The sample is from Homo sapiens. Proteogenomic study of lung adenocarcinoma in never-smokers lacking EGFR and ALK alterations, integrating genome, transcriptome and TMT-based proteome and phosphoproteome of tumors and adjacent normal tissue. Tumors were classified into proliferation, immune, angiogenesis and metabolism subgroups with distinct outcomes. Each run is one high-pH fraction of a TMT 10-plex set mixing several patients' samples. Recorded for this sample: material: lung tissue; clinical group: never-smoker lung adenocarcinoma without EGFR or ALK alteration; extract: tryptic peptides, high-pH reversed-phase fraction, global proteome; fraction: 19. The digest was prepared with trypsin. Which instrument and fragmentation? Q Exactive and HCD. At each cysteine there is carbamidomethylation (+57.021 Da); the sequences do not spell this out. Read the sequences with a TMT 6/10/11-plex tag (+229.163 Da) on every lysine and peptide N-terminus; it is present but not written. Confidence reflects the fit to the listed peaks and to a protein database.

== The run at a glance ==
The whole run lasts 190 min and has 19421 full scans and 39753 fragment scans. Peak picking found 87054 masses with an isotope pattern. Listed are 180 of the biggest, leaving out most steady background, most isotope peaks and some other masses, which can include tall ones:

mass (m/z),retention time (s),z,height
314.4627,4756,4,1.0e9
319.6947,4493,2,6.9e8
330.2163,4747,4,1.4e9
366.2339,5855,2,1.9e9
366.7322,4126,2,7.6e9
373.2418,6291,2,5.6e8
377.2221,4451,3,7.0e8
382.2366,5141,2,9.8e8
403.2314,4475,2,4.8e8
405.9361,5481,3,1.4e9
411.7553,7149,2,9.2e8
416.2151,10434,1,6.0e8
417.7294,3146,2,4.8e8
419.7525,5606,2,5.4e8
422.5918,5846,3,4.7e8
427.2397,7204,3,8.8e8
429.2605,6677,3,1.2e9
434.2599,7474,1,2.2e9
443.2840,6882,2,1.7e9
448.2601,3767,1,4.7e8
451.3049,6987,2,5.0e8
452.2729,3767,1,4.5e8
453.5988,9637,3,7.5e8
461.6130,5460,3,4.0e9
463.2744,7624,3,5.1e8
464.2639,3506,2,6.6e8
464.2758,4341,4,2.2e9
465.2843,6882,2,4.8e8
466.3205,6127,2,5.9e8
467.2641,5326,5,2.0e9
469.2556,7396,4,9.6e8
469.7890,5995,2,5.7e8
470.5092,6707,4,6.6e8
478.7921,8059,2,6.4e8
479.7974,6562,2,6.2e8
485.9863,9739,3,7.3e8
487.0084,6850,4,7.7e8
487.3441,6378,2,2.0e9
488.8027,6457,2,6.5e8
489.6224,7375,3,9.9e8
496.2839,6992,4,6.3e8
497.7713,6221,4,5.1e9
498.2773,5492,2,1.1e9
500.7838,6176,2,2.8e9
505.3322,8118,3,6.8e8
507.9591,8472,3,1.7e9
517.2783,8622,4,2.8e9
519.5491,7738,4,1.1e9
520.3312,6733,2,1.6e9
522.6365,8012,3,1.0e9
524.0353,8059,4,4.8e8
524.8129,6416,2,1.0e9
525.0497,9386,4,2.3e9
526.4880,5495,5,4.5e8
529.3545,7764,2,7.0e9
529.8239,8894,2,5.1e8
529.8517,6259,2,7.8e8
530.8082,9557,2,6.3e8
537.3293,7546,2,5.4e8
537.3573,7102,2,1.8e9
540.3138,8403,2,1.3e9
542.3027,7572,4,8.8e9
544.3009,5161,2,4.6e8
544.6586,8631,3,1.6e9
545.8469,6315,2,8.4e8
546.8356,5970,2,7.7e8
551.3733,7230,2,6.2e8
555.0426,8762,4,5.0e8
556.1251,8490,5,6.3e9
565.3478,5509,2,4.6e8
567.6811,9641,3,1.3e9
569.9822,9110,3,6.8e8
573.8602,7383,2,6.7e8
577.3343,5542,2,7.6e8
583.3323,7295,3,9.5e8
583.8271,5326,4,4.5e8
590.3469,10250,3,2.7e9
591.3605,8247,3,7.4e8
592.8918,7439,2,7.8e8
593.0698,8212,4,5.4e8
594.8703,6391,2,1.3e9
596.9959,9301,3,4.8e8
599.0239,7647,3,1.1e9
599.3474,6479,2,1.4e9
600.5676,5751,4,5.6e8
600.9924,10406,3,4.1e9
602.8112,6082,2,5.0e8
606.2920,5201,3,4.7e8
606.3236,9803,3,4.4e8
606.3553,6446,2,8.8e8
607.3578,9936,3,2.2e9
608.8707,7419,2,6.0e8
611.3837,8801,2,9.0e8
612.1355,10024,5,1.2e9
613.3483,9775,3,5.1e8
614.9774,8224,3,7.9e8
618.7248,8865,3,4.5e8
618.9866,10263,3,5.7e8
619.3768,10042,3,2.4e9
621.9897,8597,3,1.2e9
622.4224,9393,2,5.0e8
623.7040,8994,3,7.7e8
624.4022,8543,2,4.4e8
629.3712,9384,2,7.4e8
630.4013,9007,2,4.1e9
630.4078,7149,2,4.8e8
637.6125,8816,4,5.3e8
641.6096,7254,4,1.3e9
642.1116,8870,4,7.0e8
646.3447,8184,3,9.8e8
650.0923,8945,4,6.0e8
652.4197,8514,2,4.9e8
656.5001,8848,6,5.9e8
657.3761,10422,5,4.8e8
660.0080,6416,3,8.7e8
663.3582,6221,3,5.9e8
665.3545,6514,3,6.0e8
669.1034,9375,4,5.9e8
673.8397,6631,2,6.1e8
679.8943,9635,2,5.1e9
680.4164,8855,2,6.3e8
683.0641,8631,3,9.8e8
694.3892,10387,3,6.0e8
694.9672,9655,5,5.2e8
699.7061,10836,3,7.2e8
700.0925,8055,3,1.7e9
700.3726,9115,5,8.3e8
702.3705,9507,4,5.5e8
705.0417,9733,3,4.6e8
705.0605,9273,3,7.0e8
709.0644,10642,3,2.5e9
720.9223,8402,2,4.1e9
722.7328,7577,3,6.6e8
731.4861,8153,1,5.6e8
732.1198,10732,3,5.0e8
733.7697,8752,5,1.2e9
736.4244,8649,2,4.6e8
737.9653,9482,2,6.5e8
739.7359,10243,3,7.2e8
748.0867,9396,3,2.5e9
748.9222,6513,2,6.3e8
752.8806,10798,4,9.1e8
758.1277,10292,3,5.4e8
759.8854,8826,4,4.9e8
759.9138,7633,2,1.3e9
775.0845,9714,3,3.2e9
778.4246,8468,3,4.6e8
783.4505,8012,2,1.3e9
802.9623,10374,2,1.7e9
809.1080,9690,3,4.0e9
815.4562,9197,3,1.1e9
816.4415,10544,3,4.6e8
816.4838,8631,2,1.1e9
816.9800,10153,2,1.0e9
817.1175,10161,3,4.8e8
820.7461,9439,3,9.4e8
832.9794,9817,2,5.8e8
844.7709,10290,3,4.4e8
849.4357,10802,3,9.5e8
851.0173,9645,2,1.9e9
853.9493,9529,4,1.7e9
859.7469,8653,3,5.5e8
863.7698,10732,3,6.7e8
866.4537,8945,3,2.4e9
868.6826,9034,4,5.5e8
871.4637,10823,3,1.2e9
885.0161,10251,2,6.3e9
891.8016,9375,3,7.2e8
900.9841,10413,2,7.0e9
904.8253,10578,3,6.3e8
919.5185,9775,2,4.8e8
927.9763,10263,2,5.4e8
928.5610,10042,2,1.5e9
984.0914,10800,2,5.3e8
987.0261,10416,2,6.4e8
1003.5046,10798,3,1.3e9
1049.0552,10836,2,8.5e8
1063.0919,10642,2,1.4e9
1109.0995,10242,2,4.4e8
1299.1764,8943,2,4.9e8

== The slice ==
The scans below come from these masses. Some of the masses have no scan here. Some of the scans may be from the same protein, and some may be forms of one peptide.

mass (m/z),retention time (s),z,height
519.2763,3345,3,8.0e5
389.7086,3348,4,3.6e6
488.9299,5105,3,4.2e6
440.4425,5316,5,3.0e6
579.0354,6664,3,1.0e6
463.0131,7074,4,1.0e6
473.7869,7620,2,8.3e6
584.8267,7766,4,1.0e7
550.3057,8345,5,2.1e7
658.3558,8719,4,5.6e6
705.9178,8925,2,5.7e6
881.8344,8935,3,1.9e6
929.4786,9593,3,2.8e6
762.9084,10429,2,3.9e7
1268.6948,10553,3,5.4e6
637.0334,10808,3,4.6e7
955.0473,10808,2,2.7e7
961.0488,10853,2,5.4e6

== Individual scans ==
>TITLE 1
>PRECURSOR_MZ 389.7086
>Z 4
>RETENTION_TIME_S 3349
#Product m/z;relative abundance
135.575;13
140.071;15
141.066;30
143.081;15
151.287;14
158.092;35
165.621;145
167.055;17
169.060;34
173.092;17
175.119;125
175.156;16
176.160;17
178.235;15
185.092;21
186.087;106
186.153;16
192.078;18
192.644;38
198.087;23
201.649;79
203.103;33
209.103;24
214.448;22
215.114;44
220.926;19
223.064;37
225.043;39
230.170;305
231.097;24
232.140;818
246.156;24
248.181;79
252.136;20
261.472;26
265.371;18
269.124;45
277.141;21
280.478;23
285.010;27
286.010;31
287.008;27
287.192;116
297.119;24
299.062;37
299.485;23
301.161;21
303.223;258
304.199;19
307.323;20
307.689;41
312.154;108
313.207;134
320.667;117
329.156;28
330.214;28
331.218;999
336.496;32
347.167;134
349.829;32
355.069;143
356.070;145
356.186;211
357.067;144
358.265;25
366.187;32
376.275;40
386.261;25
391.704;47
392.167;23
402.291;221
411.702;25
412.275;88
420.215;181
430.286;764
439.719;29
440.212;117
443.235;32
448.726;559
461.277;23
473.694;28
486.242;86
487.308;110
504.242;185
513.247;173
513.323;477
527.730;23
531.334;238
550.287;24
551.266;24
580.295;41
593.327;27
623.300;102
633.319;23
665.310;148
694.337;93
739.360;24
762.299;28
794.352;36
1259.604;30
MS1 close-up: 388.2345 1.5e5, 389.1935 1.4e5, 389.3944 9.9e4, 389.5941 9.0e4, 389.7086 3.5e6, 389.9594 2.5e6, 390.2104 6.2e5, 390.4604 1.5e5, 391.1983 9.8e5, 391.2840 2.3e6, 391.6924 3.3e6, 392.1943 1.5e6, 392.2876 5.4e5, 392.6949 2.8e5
Peak assignments: 175.119 y1, 232.140 y2, 347.167 y3, 252.136 y4²⁺, 320.667 y5²⁺, 356.186 y6²⁺, 391.704 y7²⁺, 261.472 y7³⁺, 420.215 y8²⁺, 280.478 y8³⁺, 448.726 y9²⁺, 299.485 y9³⁺, 513.247 y10²⁺, 331.218 b1, 430.286 b2, 531.334 b3, 158.092 y1-NH3, 215.114 y2-NH3, 329.156 y3-H2O, 486.242 y4-NH3, 623.300 y5-NH3, 312.154 y5-NH3²⁺, 694.337 y6-NH3, 411.702 y8-NH3²⁺, 439.719 y9-H2O²⁺, 440.212 y9-NH3²⁺, 504.242 y10-H2O²⁺, 412.275 b2-H2O, 513.323 b3-H2O, 303.223 a1, 402.291 a2, 143.081 int(AA), 186.087 int(GGA), 203.103 int(TE-CO), 209.103 int(AH), 231.097 int(TE), 230.170 cleaved tag
Peptide matches:
1. TVTEGGAAHRDGR | firm, 99%

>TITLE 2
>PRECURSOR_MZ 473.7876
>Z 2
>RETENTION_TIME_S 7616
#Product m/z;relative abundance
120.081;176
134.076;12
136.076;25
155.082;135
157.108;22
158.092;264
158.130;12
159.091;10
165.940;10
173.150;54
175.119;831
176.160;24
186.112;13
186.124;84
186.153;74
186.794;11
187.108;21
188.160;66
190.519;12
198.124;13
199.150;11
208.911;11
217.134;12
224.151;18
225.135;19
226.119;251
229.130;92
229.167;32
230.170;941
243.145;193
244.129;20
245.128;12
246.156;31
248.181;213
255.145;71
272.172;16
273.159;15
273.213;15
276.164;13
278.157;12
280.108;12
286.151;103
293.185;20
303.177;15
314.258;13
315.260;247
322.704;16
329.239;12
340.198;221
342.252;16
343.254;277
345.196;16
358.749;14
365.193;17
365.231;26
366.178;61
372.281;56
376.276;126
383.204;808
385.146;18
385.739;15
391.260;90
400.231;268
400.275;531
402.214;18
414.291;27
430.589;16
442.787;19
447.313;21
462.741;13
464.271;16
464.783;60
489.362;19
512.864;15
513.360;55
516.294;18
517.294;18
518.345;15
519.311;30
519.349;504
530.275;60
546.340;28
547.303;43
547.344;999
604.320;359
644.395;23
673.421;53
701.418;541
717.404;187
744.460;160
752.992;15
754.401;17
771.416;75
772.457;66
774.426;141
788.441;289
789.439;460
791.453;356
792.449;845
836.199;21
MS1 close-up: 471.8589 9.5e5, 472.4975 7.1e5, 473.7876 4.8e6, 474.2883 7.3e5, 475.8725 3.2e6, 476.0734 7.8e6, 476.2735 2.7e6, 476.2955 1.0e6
Peak assignments: 175.119 y1, 246.156 y2, 303.177 y3, 400.231 y4, 547.303 y5, 604.320 y6, 343.254 b1, 400.275 b2, 547.344 b3, 644.395 b4, 701.418 b5, 772.457 b6, 157.108 y1-H2O, 158.092 y1-NH3, 229.130 y2-NH3, 286.151 y3-NH3, 383.204 y4-NH3, 530.275 y5-NH3, 315.260 a1, 372.281 a2, 519.349 a3, 673.421 a5, 744.460 a6, 464.783 precursor-H2O²⁺, 155.082 int(PG), 217.134 int(FP-CO), 226.119 int(PGA), 245.128 int(FP), 120.081 imm. F, 230.170 cleaved tag
Peptide matches:
1. LGFPGAR | firm, 99%

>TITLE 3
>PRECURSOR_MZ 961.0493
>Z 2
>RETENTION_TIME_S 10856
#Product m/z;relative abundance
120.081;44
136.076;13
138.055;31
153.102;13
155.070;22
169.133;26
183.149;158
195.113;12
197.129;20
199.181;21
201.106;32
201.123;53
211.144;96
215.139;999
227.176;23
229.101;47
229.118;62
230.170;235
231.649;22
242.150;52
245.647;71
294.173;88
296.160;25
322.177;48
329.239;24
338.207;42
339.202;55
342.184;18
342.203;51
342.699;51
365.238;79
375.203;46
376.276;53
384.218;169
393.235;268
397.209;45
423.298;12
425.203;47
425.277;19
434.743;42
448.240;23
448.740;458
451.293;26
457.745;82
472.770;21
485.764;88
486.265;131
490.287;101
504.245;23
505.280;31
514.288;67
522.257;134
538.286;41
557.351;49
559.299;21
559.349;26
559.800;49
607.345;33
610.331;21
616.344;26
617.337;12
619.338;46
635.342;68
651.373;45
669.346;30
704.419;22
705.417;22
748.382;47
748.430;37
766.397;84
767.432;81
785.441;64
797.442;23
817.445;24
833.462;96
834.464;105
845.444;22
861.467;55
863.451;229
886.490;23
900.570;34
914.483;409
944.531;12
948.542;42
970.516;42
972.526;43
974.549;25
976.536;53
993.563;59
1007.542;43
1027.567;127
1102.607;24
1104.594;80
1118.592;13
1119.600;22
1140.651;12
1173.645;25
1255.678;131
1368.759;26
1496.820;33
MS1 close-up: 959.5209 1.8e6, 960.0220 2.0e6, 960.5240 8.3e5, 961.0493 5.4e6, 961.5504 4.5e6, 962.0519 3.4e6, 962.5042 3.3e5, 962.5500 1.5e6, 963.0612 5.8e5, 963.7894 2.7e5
Peak assignments: 215.139 y2, 425.277 y4, 393.235 b1, 490.287 b2, 785.441 b5, 914.483 b6, 1027.567 b7, 1140.651 b8, 1255.678 b9, 1368.759 b10, 1496.820 b11, 197.129 y2-H2O, 767.432 b5-H2O, 365.238 a1, 559.349 a3, 886.490 a6, 296.160 int(PPT), 339.202 int(LQP), 342.203 int(LLD), 425.203 int(PPTE), 522.257 int(PPPTE), 538.286 int(PPTEL), 635.342 int(PPPTEL), 651.373 int(PPTELL), 669.346 int(PTELLD), 136.076 imm. Y, 230.170 cleaved tag
Peptide matches:
1. YPPPTELLDLQPLPV | firm, 99%

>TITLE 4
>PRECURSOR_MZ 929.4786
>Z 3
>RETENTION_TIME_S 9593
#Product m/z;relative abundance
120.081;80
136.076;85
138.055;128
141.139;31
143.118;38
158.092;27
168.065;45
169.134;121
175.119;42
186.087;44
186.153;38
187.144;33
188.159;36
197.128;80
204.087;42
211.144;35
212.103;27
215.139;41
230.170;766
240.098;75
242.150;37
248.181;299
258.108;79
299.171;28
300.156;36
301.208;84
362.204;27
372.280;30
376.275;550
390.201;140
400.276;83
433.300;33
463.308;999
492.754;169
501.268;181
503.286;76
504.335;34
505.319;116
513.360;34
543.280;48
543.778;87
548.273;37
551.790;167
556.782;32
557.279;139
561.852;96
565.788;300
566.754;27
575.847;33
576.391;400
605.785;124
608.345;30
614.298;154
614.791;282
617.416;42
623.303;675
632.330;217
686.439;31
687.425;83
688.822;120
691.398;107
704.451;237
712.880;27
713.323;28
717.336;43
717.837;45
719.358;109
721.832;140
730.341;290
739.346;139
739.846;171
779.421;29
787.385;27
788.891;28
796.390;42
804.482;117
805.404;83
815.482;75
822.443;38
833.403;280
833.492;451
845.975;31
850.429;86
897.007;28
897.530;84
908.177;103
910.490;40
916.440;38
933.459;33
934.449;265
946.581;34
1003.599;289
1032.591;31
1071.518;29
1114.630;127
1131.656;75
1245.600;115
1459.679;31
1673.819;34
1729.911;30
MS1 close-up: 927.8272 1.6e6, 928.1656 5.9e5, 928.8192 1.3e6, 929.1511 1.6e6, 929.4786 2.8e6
Peak assignments: 376.275 y1, 463.308 y2, 576.391 y3, 704.451 y4, 833.492 y5, 946.581 y6, 1003.599 y7, 1131.656 y8, 390.201 b1, 503.286 b2, 632.330 b3, 719.358 b4, 833.403 b5, 686.439 y4-H2O, 687.425 y4-NH3, 815.482 y5-H2O, 1114.630 y8-NH3, 916.440 b6-CH4SO, 1245.600 b9-CH4SO, 362.204 a1, 805.404 a5, 299.171 int(LQG), 300.156 int(GIE), 230.170 cleaved tag
Peptide matches:
1. CIESNM(ox)LTDMTLQGIEQISK with an M+1 precursor | tentative, 60%
2. CIESNMLTDM(ox)TLQGIEQISK with an M+1 precursor | speculative, 35%

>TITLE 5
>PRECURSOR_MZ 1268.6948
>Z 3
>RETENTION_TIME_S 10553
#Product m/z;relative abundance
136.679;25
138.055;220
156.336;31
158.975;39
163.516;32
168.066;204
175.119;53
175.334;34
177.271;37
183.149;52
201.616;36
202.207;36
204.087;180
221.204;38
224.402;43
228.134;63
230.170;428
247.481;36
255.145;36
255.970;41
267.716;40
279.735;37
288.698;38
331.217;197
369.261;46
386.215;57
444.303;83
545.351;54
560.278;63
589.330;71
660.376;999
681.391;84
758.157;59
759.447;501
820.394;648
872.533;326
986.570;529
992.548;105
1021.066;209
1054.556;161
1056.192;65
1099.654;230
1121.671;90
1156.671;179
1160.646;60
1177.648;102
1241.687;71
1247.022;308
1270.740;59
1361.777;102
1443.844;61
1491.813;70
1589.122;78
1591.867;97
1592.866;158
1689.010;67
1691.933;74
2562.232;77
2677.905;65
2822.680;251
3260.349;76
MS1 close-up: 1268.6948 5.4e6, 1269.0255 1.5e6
Peak assignments: 175.119 y1, 386.215 y4, 560.278 y6, 820.394 y8, 1177.648 y9, 589.330 y9²⁺, 1361.777 y11, 681.391 y11²⁺, 1591.867 y13, 331.217 b1, 444.303 b2, 545.351 b3, 660.376 b4, 759.447 b5, 872.533 b6, 986.570 b7, 1099.654 b8, 1156.671 b9, 255.145 y2-NH3, 1247.022 precursor-CH4SO³⁺, 228.134 int(IN), 230.170 cleaved tag, 1592.866 y13+i
Peptide matches:
1. TITDVINIGIGGSDLGPLM(ox)VTEALKPYSSGGPR with an M+1 precursor | good, 85%
2. TITDVINIGIGGSDLGP(ox)LMVTEALKPYSSGGPR with an M+1 precursor | speculative, 15%

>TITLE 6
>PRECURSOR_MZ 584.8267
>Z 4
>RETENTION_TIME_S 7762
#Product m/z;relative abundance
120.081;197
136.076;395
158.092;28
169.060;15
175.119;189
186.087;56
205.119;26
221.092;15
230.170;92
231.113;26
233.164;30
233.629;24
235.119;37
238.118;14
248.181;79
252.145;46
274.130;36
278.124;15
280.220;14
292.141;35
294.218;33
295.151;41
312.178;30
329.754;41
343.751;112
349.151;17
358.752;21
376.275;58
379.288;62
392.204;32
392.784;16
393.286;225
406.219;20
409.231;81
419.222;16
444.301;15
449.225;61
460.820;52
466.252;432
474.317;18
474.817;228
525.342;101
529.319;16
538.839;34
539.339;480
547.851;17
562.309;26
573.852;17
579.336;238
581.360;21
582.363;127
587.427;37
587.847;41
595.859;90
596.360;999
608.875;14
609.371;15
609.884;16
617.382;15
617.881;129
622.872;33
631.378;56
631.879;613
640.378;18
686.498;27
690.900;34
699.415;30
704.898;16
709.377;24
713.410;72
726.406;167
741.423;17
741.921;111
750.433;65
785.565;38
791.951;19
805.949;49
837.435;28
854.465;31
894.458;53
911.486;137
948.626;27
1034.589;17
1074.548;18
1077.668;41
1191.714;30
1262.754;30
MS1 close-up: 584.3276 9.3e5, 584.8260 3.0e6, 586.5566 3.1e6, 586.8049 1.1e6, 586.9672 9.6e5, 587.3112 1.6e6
Peak assignments: 175.119 y1, 312.178 y2, 409.231 y3, 205.119 y3²⁺, 466.252 y4, 233.629 y4²⁺, 579.336 y5, 726.406 y6, 854.465 y7, 911.486 y8, 1074.548 y9, 587.427 b1, 294.218 b1²⁺, 686.498 b2, 343.751 b2²⁺, 785.565 b3, 393.286 b3²⁺, 948.626 b4, 474.817 b4²⁺, 1077.668 b5, 539.339 b5²⁺, 1191.714 b6, 596.360 b6²⁺, 1262.754 b7, 631.879 b7²⁺, 713.410 b8²⁺, 741.921 b9²⁺, 805.949 b10²⁺, 158.092 y1-NH3, 295.151 y2-NH3, 392.204 y3-NH3, 449.225 y4-NH3, 562.309 y5-NH3, 709.377 y6-NH3, 837.435 y7-NH3, 419.222 y7-NH3²⁺, 894.458 y8-NH3, 587.847 b6-NH3²⁺, 622.872 b7-H2O²⁺, 704.898 b8-NH3²⁺, 186.087 int(NA), 221.092 int(YG), 235.119 int(PH), 292.141 int(GPH), 349.151 int(NAY), 120.081 imm. F, 136.076 imm. Y, 230.170 cleaved tag
Peptide matches:
1. KVVYENAYGQFIGPHR | firm, 99%

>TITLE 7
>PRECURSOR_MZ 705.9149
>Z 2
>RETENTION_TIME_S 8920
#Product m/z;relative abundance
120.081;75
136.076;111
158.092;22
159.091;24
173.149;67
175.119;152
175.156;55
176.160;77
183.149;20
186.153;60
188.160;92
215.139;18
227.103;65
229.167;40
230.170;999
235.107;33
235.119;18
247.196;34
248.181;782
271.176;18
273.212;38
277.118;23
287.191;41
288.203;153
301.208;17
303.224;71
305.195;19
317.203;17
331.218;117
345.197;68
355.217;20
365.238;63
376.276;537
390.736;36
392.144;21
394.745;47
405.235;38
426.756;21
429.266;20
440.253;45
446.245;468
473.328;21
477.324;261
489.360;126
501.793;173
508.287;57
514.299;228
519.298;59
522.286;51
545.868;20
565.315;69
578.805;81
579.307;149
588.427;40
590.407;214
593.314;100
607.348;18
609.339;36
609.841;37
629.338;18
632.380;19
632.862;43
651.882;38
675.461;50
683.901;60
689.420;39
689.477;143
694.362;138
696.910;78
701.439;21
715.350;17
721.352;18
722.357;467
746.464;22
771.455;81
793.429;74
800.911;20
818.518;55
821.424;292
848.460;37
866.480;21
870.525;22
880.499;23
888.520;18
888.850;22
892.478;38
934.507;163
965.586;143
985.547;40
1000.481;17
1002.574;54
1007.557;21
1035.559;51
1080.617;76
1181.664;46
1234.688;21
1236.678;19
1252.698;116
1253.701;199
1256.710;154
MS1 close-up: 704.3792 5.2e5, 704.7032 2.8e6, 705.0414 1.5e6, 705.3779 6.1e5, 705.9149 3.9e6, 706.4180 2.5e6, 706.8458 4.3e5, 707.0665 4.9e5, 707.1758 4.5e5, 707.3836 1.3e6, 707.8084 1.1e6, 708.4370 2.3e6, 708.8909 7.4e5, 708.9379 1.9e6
Peak assignments: 376.276 y1, 477.324 y2, 590.407 y3, 689.477 y4, 818.518 y5, 965.586 y6, 1080.617 y7, 331.218 b1, 446.245 b2, 593.314 b3, 722.357 b4, 821.424 b5, 934.507 b6, 1035.559 b7, 303.224 a1, 565.315 a3, 694.362 a4, 793.429 a5, 1007.557 a7, 696.910 precursor-H2O²⁺, 392.144 int(DFE), 120.081 imm. F, 230.170 cleaved tag
Peptide matches:
1. TDFEVLTK | firm, 99%

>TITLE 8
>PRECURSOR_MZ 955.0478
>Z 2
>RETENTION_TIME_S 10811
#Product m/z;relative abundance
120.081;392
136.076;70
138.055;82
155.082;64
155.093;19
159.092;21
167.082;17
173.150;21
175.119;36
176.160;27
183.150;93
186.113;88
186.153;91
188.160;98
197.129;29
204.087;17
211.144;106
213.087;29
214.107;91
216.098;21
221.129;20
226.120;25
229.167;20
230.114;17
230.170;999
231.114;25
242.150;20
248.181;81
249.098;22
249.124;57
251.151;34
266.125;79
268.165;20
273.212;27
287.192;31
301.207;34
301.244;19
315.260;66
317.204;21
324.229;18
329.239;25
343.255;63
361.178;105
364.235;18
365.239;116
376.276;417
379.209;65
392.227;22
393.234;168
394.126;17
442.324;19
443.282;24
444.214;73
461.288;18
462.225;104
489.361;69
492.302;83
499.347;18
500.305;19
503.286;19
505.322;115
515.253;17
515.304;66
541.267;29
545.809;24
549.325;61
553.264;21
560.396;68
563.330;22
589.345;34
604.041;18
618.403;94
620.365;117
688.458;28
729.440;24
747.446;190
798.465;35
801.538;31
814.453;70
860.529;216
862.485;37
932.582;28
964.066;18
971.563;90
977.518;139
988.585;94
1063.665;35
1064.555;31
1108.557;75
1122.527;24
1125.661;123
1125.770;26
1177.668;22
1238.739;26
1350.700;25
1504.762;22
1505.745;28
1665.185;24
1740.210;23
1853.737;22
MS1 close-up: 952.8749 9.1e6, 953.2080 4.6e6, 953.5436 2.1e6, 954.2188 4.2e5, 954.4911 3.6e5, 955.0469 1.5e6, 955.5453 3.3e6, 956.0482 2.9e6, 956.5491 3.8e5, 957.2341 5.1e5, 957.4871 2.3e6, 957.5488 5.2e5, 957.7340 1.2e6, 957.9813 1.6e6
Peak assignments: 376.276 y1, 489.361 y2, 560.396 y3, 688.458 y4, 801.538 y5, 932.582 y6, 393.234 b1, 492.302 b2, 549.325 b3, 620.365 b4, 862.485 b6, 977.518 b7, 1108.557 b8, 515.304 y7-H2O²⁺, 365.239 a1, 242.150 int(GAL), 136.076 imm. Y, 230.170 cleaved tag
Peptide matches:
1. YVGALEDMLQALK | firm, 99%

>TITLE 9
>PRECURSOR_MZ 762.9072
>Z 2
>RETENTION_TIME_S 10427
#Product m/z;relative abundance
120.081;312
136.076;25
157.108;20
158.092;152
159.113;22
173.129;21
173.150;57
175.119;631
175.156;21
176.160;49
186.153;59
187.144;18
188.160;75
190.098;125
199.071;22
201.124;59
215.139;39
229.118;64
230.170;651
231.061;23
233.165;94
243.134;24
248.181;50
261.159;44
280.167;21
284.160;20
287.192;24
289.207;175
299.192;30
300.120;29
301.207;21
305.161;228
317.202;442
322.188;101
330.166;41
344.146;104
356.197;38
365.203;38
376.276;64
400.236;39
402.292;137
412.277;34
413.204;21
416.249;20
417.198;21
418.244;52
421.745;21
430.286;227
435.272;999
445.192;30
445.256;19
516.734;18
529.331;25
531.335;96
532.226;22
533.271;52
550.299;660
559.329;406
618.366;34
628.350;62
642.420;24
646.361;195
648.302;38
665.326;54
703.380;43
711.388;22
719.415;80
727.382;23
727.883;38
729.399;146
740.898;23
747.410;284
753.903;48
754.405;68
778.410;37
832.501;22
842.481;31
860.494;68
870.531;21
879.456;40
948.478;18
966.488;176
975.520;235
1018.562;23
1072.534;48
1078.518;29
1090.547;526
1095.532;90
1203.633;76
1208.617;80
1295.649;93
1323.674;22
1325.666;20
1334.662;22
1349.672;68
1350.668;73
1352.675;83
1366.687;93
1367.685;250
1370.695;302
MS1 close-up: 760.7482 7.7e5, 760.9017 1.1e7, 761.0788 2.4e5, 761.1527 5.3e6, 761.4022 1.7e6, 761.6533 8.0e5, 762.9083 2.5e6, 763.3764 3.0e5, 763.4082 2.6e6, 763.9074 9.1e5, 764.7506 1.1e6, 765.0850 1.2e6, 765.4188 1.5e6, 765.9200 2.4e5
Peak assignments: 175.119 y1, 322.188 y2, 435.272 y3, 550.299 y4, 665.326 y5, 778.410 y6, 879.456 y7, 966.488 y8, 1095.532 y9, 1208.617 y10, 317.202 b1, 430.286 b2, 559.329 b3, 646.361 b4, 747.410 b5, 860.494 b6, 975.520 b7, 1090.547 b8, 1203.633 b9, 157.108 y1-H2O, 158.092 y1-NH3, 305.161 y2-NH3, 418.244 y3-NH3, 533.271 y4-NH3, 648.302 y5-NH3, 948.478 y8-H2O, 412.277 b2-H2O, 628.350 b4-H2O, 729.399 b5-H2O, 842.481 b6-H2O, 1072.534 b8-H2O, 289.207 a1, 402.292 a2, 531.335 a3, 618.366 a4, 719.415 a5, 832.501 a6, 753.903 precursor-H2O²⁺, 187.144 int(TL-CO), 201.124 int(LD-CO), 215.139 int(TL), 229.118 int(LD), 231.061 int(DD), 233.165 int(LF-CO), 243.134 int(IE), 261.159 int(LF), 330.166 int(IES), 344.146 int(LDD), 417.198 int(STLD), 445.192 int(TLDD), 120.081 imm. F, 230.170 cleaved tag, 754.405 precursor-H2O²⁺+i
Peptide matches:
1. SIESTLDDLFR | firm, 99%

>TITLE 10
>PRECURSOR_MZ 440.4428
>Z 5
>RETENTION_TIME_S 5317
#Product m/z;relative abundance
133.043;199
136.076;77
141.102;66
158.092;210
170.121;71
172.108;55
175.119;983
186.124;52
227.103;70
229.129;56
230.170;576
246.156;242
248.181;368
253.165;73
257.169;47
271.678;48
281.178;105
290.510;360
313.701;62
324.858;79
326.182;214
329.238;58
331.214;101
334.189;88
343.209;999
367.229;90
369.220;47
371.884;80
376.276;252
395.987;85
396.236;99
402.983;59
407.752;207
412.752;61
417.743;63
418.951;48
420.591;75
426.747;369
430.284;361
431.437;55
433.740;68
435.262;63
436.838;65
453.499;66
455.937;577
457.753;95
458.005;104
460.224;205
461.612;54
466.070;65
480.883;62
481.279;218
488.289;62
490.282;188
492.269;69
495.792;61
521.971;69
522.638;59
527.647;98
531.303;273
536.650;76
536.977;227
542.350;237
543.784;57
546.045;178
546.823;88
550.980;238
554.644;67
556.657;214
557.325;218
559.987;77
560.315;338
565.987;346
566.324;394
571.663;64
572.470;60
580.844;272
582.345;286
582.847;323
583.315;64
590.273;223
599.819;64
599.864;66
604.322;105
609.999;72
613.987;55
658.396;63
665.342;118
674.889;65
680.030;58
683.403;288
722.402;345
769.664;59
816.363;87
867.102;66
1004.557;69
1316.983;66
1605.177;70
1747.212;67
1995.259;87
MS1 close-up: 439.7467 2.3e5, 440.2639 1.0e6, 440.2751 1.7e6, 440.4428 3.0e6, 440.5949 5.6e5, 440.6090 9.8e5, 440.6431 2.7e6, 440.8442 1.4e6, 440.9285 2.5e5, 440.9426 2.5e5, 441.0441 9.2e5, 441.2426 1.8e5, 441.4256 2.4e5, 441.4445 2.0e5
Peak assignments: 175.119 y1, 246.156 y2, 343.209 y3, 172.108 y3²⁺, 590.273 y5, 816.363 y7, 599.819 y10²⁺, 665.342 y11²⁺, 331.214 b1, 435.262 b5²⁺, 290.510 b5³⁺, 334.189 b6³⁺, 557.325 b7²⁺, 371.884 b7³⁺, 461.612 b9³⁺, 536.977 b11³⁺, 565.987 b12³⁺, 158.092 y1-NH3, 229.129 y2-NH3, 326.182 y3-NH3, 313.701 b3-NH3²⁺, 426.747 b5-NH3²⁺, 492.269 b6-NH3²⁺, 683.403 b9-NH3²⁺, 436.838 precursor-H2O⁵⁺, 133.043 imm. C(cam), 230.170 cleaved tag, 566.324 b12³⁺+i
Peptide matches:
1. TRRPEMLLRPESCPAR | firm, 99%

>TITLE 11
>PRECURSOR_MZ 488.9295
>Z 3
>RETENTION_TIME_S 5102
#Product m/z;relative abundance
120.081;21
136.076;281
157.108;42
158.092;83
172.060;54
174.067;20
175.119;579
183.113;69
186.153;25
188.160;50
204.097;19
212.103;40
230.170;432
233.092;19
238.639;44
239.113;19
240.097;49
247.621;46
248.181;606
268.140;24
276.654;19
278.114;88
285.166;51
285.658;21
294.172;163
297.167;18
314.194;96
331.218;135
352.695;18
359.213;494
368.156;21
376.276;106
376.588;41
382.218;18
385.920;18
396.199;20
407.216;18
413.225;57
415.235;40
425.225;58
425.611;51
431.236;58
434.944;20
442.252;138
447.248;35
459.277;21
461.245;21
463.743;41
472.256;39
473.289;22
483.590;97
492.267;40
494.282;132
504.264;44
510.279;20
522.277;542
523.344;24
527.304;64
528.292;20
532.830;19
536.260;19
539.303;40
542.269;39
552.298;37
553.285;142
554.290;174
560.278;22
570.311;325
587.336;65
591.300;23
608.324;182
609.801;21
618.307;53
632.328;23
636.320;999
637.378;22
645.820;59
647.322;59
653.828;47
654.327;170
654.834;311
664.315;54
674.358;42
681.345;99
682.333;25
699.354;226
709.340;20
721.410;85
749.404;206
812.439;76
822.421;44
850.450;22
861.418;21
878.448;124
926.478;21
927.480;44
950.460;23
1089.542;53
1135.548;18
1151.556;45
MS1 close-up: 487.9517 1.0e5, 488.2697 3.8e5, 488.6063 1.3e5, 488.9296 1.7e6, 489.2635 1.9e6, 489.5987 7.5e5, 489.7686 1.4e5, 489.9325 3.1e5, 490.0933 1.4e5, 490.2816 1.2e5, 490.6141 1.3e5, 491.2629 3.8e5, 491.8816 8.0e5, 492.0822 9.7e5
Peak assignments: 175.119 y1, 331.218 y2, 459.277 y3, 587.336 y4, 294.172 y4²⁺, 415.235 y6²⁺, 472.256 y7²⁺, 359.213 b1, 522.277 b2, 636.320 b3, 749.404 b4, 878.448 b5, 157.108 y1-H2O, 158.092 y1-NH3, 314.194 y2-NH3, 442.252 y3-NH3, 570.311 y4-NH3, 285.658 y4-NH3²⁺, 699.354 y5-NH3, 812.439 y6-NH3, 926.478 y7-NH3, 463.743 y7-NH3²⁺, 1089.542 y8-NH3, 504.264 b2-H2O, 618.307 b3-H2O, 861.418 b5-NH3, 494.282 a2, 608.324 a3, 721.410 a4, 850.450 a5, 278.114 int(YN), 285.166 int(QR), 413.225 int(QQR), 542.269 int(EQQR), 136.076 imm. Y, 230.170 cleaved tag
Peptide matches:
1. EYNLEQQRR | firm, 99%

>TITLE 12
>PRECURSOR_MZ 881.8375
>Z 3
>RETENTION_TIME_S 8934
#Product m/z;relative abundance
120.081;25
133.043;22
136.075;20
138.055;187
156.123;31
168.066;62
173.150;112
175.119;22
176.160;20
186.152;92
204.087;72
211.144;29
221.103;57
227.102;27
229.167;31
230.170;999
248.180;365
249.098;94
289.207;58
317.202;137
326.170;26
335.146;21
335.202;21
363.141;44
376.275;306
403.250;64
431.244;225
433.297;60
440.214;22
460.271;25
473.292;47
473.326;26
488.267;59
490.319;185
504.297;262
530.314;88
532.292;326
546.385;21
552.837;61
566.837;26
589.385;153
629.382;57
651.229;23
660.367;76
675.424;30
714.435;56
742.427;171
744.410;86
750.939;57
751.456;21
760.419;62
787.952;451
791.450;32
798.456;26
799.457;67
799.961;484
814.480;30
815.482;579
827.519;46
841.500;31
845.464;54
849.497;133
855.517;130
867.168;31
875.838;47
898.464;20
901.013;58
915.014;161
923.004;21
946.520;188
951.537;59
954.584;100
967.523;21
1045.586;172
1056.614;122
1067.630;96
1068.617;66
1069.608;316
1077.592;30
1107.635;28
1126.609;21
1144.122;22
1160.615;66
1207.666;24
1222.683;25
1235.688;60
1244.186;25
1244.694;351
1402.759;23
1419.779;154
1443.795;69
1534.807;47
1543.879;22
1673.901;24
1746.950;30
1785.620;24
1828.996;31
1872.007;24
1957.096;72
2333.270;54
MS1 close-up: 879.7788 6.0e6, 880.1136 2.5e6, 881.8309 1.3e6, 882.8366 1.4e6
Peak assignments: 376.275 y1, 490.319 y2, 589.385 y3, 815.482 y5, 946.520 y6, 1045.586 y7, 1160.615 y8, 787.952 y10²⁺, 845.464 y11²⁺, 951.537 y13²⁺, 1056.614 y15²⁺, 317.202 b1, 431.244 b2, 532.292 b3, 742.427 b5, 855.517 b6, 954.584 b7, 1069.608 b8, 799.961 b11²⁺, 849.497 b12²⁺, 915.014 b13²⁺, 1077.592 b16²⁺, 473.292 y2-NH3, 798.456 y5-NH3, 791.450 b11-NH3²⁺, 289.207 a1, 403.250 a2, 504.297 a3, 714.435 a5, 827.519 a6, 875.838 precursor-H2O³⁺, 211.144 int(PI), 227.102 int(PE), 326.170 int(PEV), 440.214 int(PEVN), 530.314 int(DGK), 629.382 int(VDGK), 230.170 cleaved tag
Peptide matches:
1. SNTPILVDGKDVMPEVNK | firm, 99%

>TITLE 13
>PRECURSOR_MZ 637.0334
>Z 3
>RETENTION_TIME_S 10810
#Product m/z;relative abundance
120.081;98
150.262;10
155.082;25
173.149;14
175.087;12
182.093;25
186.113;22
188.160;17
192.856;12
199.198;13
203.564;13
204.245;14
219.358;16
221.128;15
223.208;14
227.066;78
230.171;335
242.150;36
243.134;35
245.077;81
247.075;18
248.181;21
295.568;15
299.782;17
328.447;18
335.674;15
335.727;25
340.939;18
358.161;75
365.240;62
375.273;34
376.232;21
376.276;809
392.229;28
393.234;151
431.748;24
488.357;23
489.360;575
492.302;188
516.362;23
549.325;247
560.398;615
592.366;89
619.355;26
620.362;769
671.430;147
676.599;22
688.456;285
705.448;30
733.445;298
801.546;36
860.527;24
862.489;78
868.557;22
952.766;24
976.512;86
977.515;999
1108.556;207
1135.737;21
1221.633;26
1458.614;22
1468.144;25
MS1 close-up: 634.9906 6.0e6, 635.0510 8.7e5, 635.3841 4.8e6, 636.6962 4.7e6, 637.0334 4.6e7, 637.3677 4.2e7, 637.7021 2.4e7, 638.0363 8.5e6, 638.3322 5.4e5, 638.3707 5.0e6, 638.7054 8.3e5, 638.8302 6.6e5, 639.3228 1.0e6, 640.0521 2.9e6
Same neutral mass as scan 8, at another charge and at about the same time. Recurring here: scan 8's b6, b7, b8, y1, y2, y3, y4 and y5.
Peak assignments: 376.276 y1, 489.360 y2, 560.398 y3, 688.456 y4, 801.546 y5, 393.234 b1, 492.302 b2, 549.325 b3, 620.362 b4, 733.445 b5, 862.489 b6, 977.515 b7, 1108.556 b8, 1221.633 b9, 671.430 y4-NH3, 365.240 a1, 592.366 a4, 705.448 a5, 227.066 int(ED-H2O), 242.150 int(LQ), 243.134 int(LE), 245.077 int(ED), 247.075 int(DM), 358.161 int(LED), 230.171 cleaved tag
Peptide matches:
1. YVGALEDMLQALK | firm, 99%

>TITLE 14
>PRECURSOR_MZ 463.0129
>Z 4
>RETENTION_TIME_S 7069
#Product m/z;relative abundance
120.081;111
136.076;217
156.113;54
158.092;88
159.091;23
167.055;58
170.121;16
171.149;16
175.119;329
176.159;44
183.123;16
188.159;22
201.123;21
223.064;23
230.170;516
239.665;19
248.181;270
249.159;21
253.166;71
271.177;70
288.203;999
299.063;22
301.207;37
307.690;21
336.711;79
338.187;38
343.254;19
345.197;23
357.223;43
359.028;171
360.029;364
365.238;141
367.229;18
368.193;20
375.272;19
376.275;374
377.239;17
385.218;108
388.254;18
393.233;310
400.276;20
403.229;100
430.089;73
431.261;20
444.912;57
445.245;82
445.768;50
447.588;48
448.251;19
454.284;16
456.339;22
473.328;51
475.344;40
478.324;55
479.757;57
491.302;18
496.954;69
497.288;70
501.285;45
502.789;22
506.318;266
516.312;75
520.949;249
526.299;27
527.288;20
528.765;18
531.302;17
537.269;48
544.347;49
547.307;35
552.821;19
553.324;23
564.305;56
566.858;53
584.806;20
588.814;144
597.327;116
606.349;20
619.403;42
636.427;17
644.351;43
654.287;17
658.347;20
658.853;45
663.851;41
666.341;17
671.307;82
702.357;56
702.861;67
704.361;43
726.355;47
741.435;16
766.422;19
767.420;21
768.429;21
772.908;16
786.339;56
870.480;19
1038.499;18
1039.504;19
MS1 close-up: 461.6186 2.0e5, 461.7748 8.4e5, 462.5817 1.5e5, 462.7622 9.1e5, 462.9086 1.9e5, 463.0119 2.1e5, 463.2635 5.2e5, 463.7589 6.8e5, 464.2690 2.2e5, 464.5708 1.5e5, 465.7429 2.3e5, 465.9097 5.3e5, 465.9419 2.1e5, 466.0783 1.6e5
Peak assignments: 175.119 y1, 288.203 y2, 403.229 y3, 516.312 y4, 336.711 y5²⁺, 479.757 y8²⁺, 537.269 y9²⁺, 393.233 b1, 506.318 b2, 619.403 b3, 388.254 b4²⁺, 445.768 b5²⁺, 502.789 b6²⁺, 531.302 b7²⁺, 588.814 b8²⁺, 444.912 b9³⁺, 520.949 b11³⁺, 158.092 y1-NH3, 271.177 y2-NH3, 385.218 y3-H2O, 658.347 b9-NH3²⁺, 365.238 a1, 478.324 a2, 136.076 imm. Y, 230.170 cleaved tag, 445.245 b9³⁺+i, 658.853 b9-NH3²⁺+i
Peptide matches:
1. YIIRDNGDRIDLR with an M+1 precursor | firm, 99%

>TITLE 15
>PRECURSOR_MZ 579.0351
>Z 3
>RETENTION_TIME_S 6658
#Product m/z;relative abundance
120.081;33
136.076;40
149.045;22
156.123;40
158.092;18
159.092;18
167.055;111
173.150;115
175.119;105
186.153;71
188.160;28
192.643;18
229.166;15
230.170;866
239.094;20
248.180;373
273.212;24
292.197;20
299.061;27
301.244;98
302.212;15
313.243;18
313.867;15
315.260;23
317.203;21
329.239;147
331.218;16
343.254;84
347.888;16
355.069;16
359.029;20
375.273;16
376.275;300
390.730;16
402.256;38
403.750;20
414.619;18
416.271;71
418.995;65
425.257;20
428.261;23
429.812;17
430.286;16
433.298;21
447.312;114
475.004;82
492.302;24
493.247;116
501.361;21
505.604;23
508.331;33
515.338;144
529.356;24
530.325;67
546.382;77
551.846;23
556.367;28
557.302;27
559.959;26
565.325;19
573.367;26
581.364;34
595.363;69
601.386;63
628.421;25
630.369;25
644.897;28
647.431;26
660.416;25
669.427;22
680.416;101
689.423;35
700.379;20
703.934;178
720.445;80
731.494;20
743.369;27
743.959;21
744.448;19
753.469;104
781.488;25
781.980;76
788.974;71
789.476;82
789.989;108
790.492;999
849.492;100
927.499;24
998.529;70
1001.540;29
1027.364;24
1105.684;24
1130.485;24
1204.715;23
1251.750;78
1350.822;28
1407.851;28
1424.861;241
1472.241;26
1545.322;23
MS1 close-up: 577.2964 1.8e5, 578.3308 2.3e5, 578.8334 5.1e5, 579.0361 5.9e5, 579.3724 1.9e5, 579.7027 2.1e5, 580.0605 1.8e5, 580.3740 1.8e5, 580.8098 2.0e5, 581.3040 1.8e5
Peak assignments: 376.275 y1, 447.312 y2, 546.382 y3, 720.445 y5, 849.492 y6, 660.416 y8²⁺, 703.934 y9²⁺, 329.239 b1, 416.271 b2, 529.356 b3, 508.331 b5²⁺, 551.846 b6²⁺, 595.363 b7²⁺, 644.897 b8²⁺, 680.416 b9²⁺, 430.286 y2-NH3, 301.244 a1, 501.361 a3, 230.170 cleaved tag
Peptide matches:
1. VSIKESSVAK | firm, 99%

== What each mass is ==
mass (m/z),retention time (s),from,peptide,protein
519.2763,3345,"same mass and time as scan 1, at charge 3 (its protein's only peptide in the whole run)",TVTEGGAAHRDGR,PPP1R9B (rests on one peptide)
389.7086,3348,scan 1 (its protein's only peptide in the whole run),TVTEGGAAHRDGR,PPP1R9B (rests on one peptide)
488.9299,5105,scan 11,EYNLEQQRR,HUWE1
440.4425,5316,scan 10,TRRPEMLLRPESCPAR,AGRN
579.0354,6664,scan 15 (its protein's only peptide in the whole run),VSIKESSVAK,MOB4 (rests on one peptide)
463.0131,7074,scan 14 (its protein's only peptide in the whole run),YIIRDNGDRIDLR with an M+1 precursor,POLR2A (rests on one peptide)
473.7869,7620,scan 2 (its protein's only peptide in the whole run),LGFPGAR,NMRAL1 (rests on one peptide)
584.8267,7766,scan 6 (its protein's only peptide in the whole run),KVVYENAYGQFIGPHR,TXNRD1 (rests on one peptide)
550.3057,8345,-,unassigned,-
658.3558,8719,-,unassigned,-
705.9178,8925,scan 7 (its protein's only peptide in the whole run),TDFEVLTK,MAP2K7 (rests on one peptide)
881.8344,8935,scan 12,SNTPILVDGKDVMPEVNK,GPI
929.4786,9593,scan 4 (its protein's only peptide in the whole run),CIESNM(ox)LTDMTLQGIEQISK with an M+1 precursor (site uncertain),POLR2A (rests on one peptide)
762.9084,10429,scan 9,SIESTLDDLFR,AGRN
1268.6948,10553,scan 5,TITDVINIGIGGSDLGPLM(ox)VTEALKPYSSGGPR with an M+1 precursor (site uncertain),GPI
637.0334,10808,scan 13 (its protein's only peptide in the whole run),YVGALEDMLQALK,USE1 (rests on one peptide)
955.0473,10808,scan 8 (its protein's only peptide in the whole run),YVGALEDMLQALK,USE1 (rests on one peptide)
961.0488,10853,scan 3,YPPPTELLDLQPLPV,SNRNP200

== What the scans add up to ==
- Scans 4 and 14: 2 peptides of DNA-directed RNA polymerase II subunit RPB1 (POLR2A, P24928). These scans cover residues 418-430 and 1287-1306 of its 1970 residues.
- Scans 5 and 12: 2 peptides of Glucose-6-phosphate isomerase (GPI, P06744). These scans cover residues 107-124 and 148-180 of its 558 residues.
- Scans 9 and 10: 2 peptides of Agrin (AGRN, O00468). These scans cover residues 337-352 and 1168-1178 of its 2068 residues.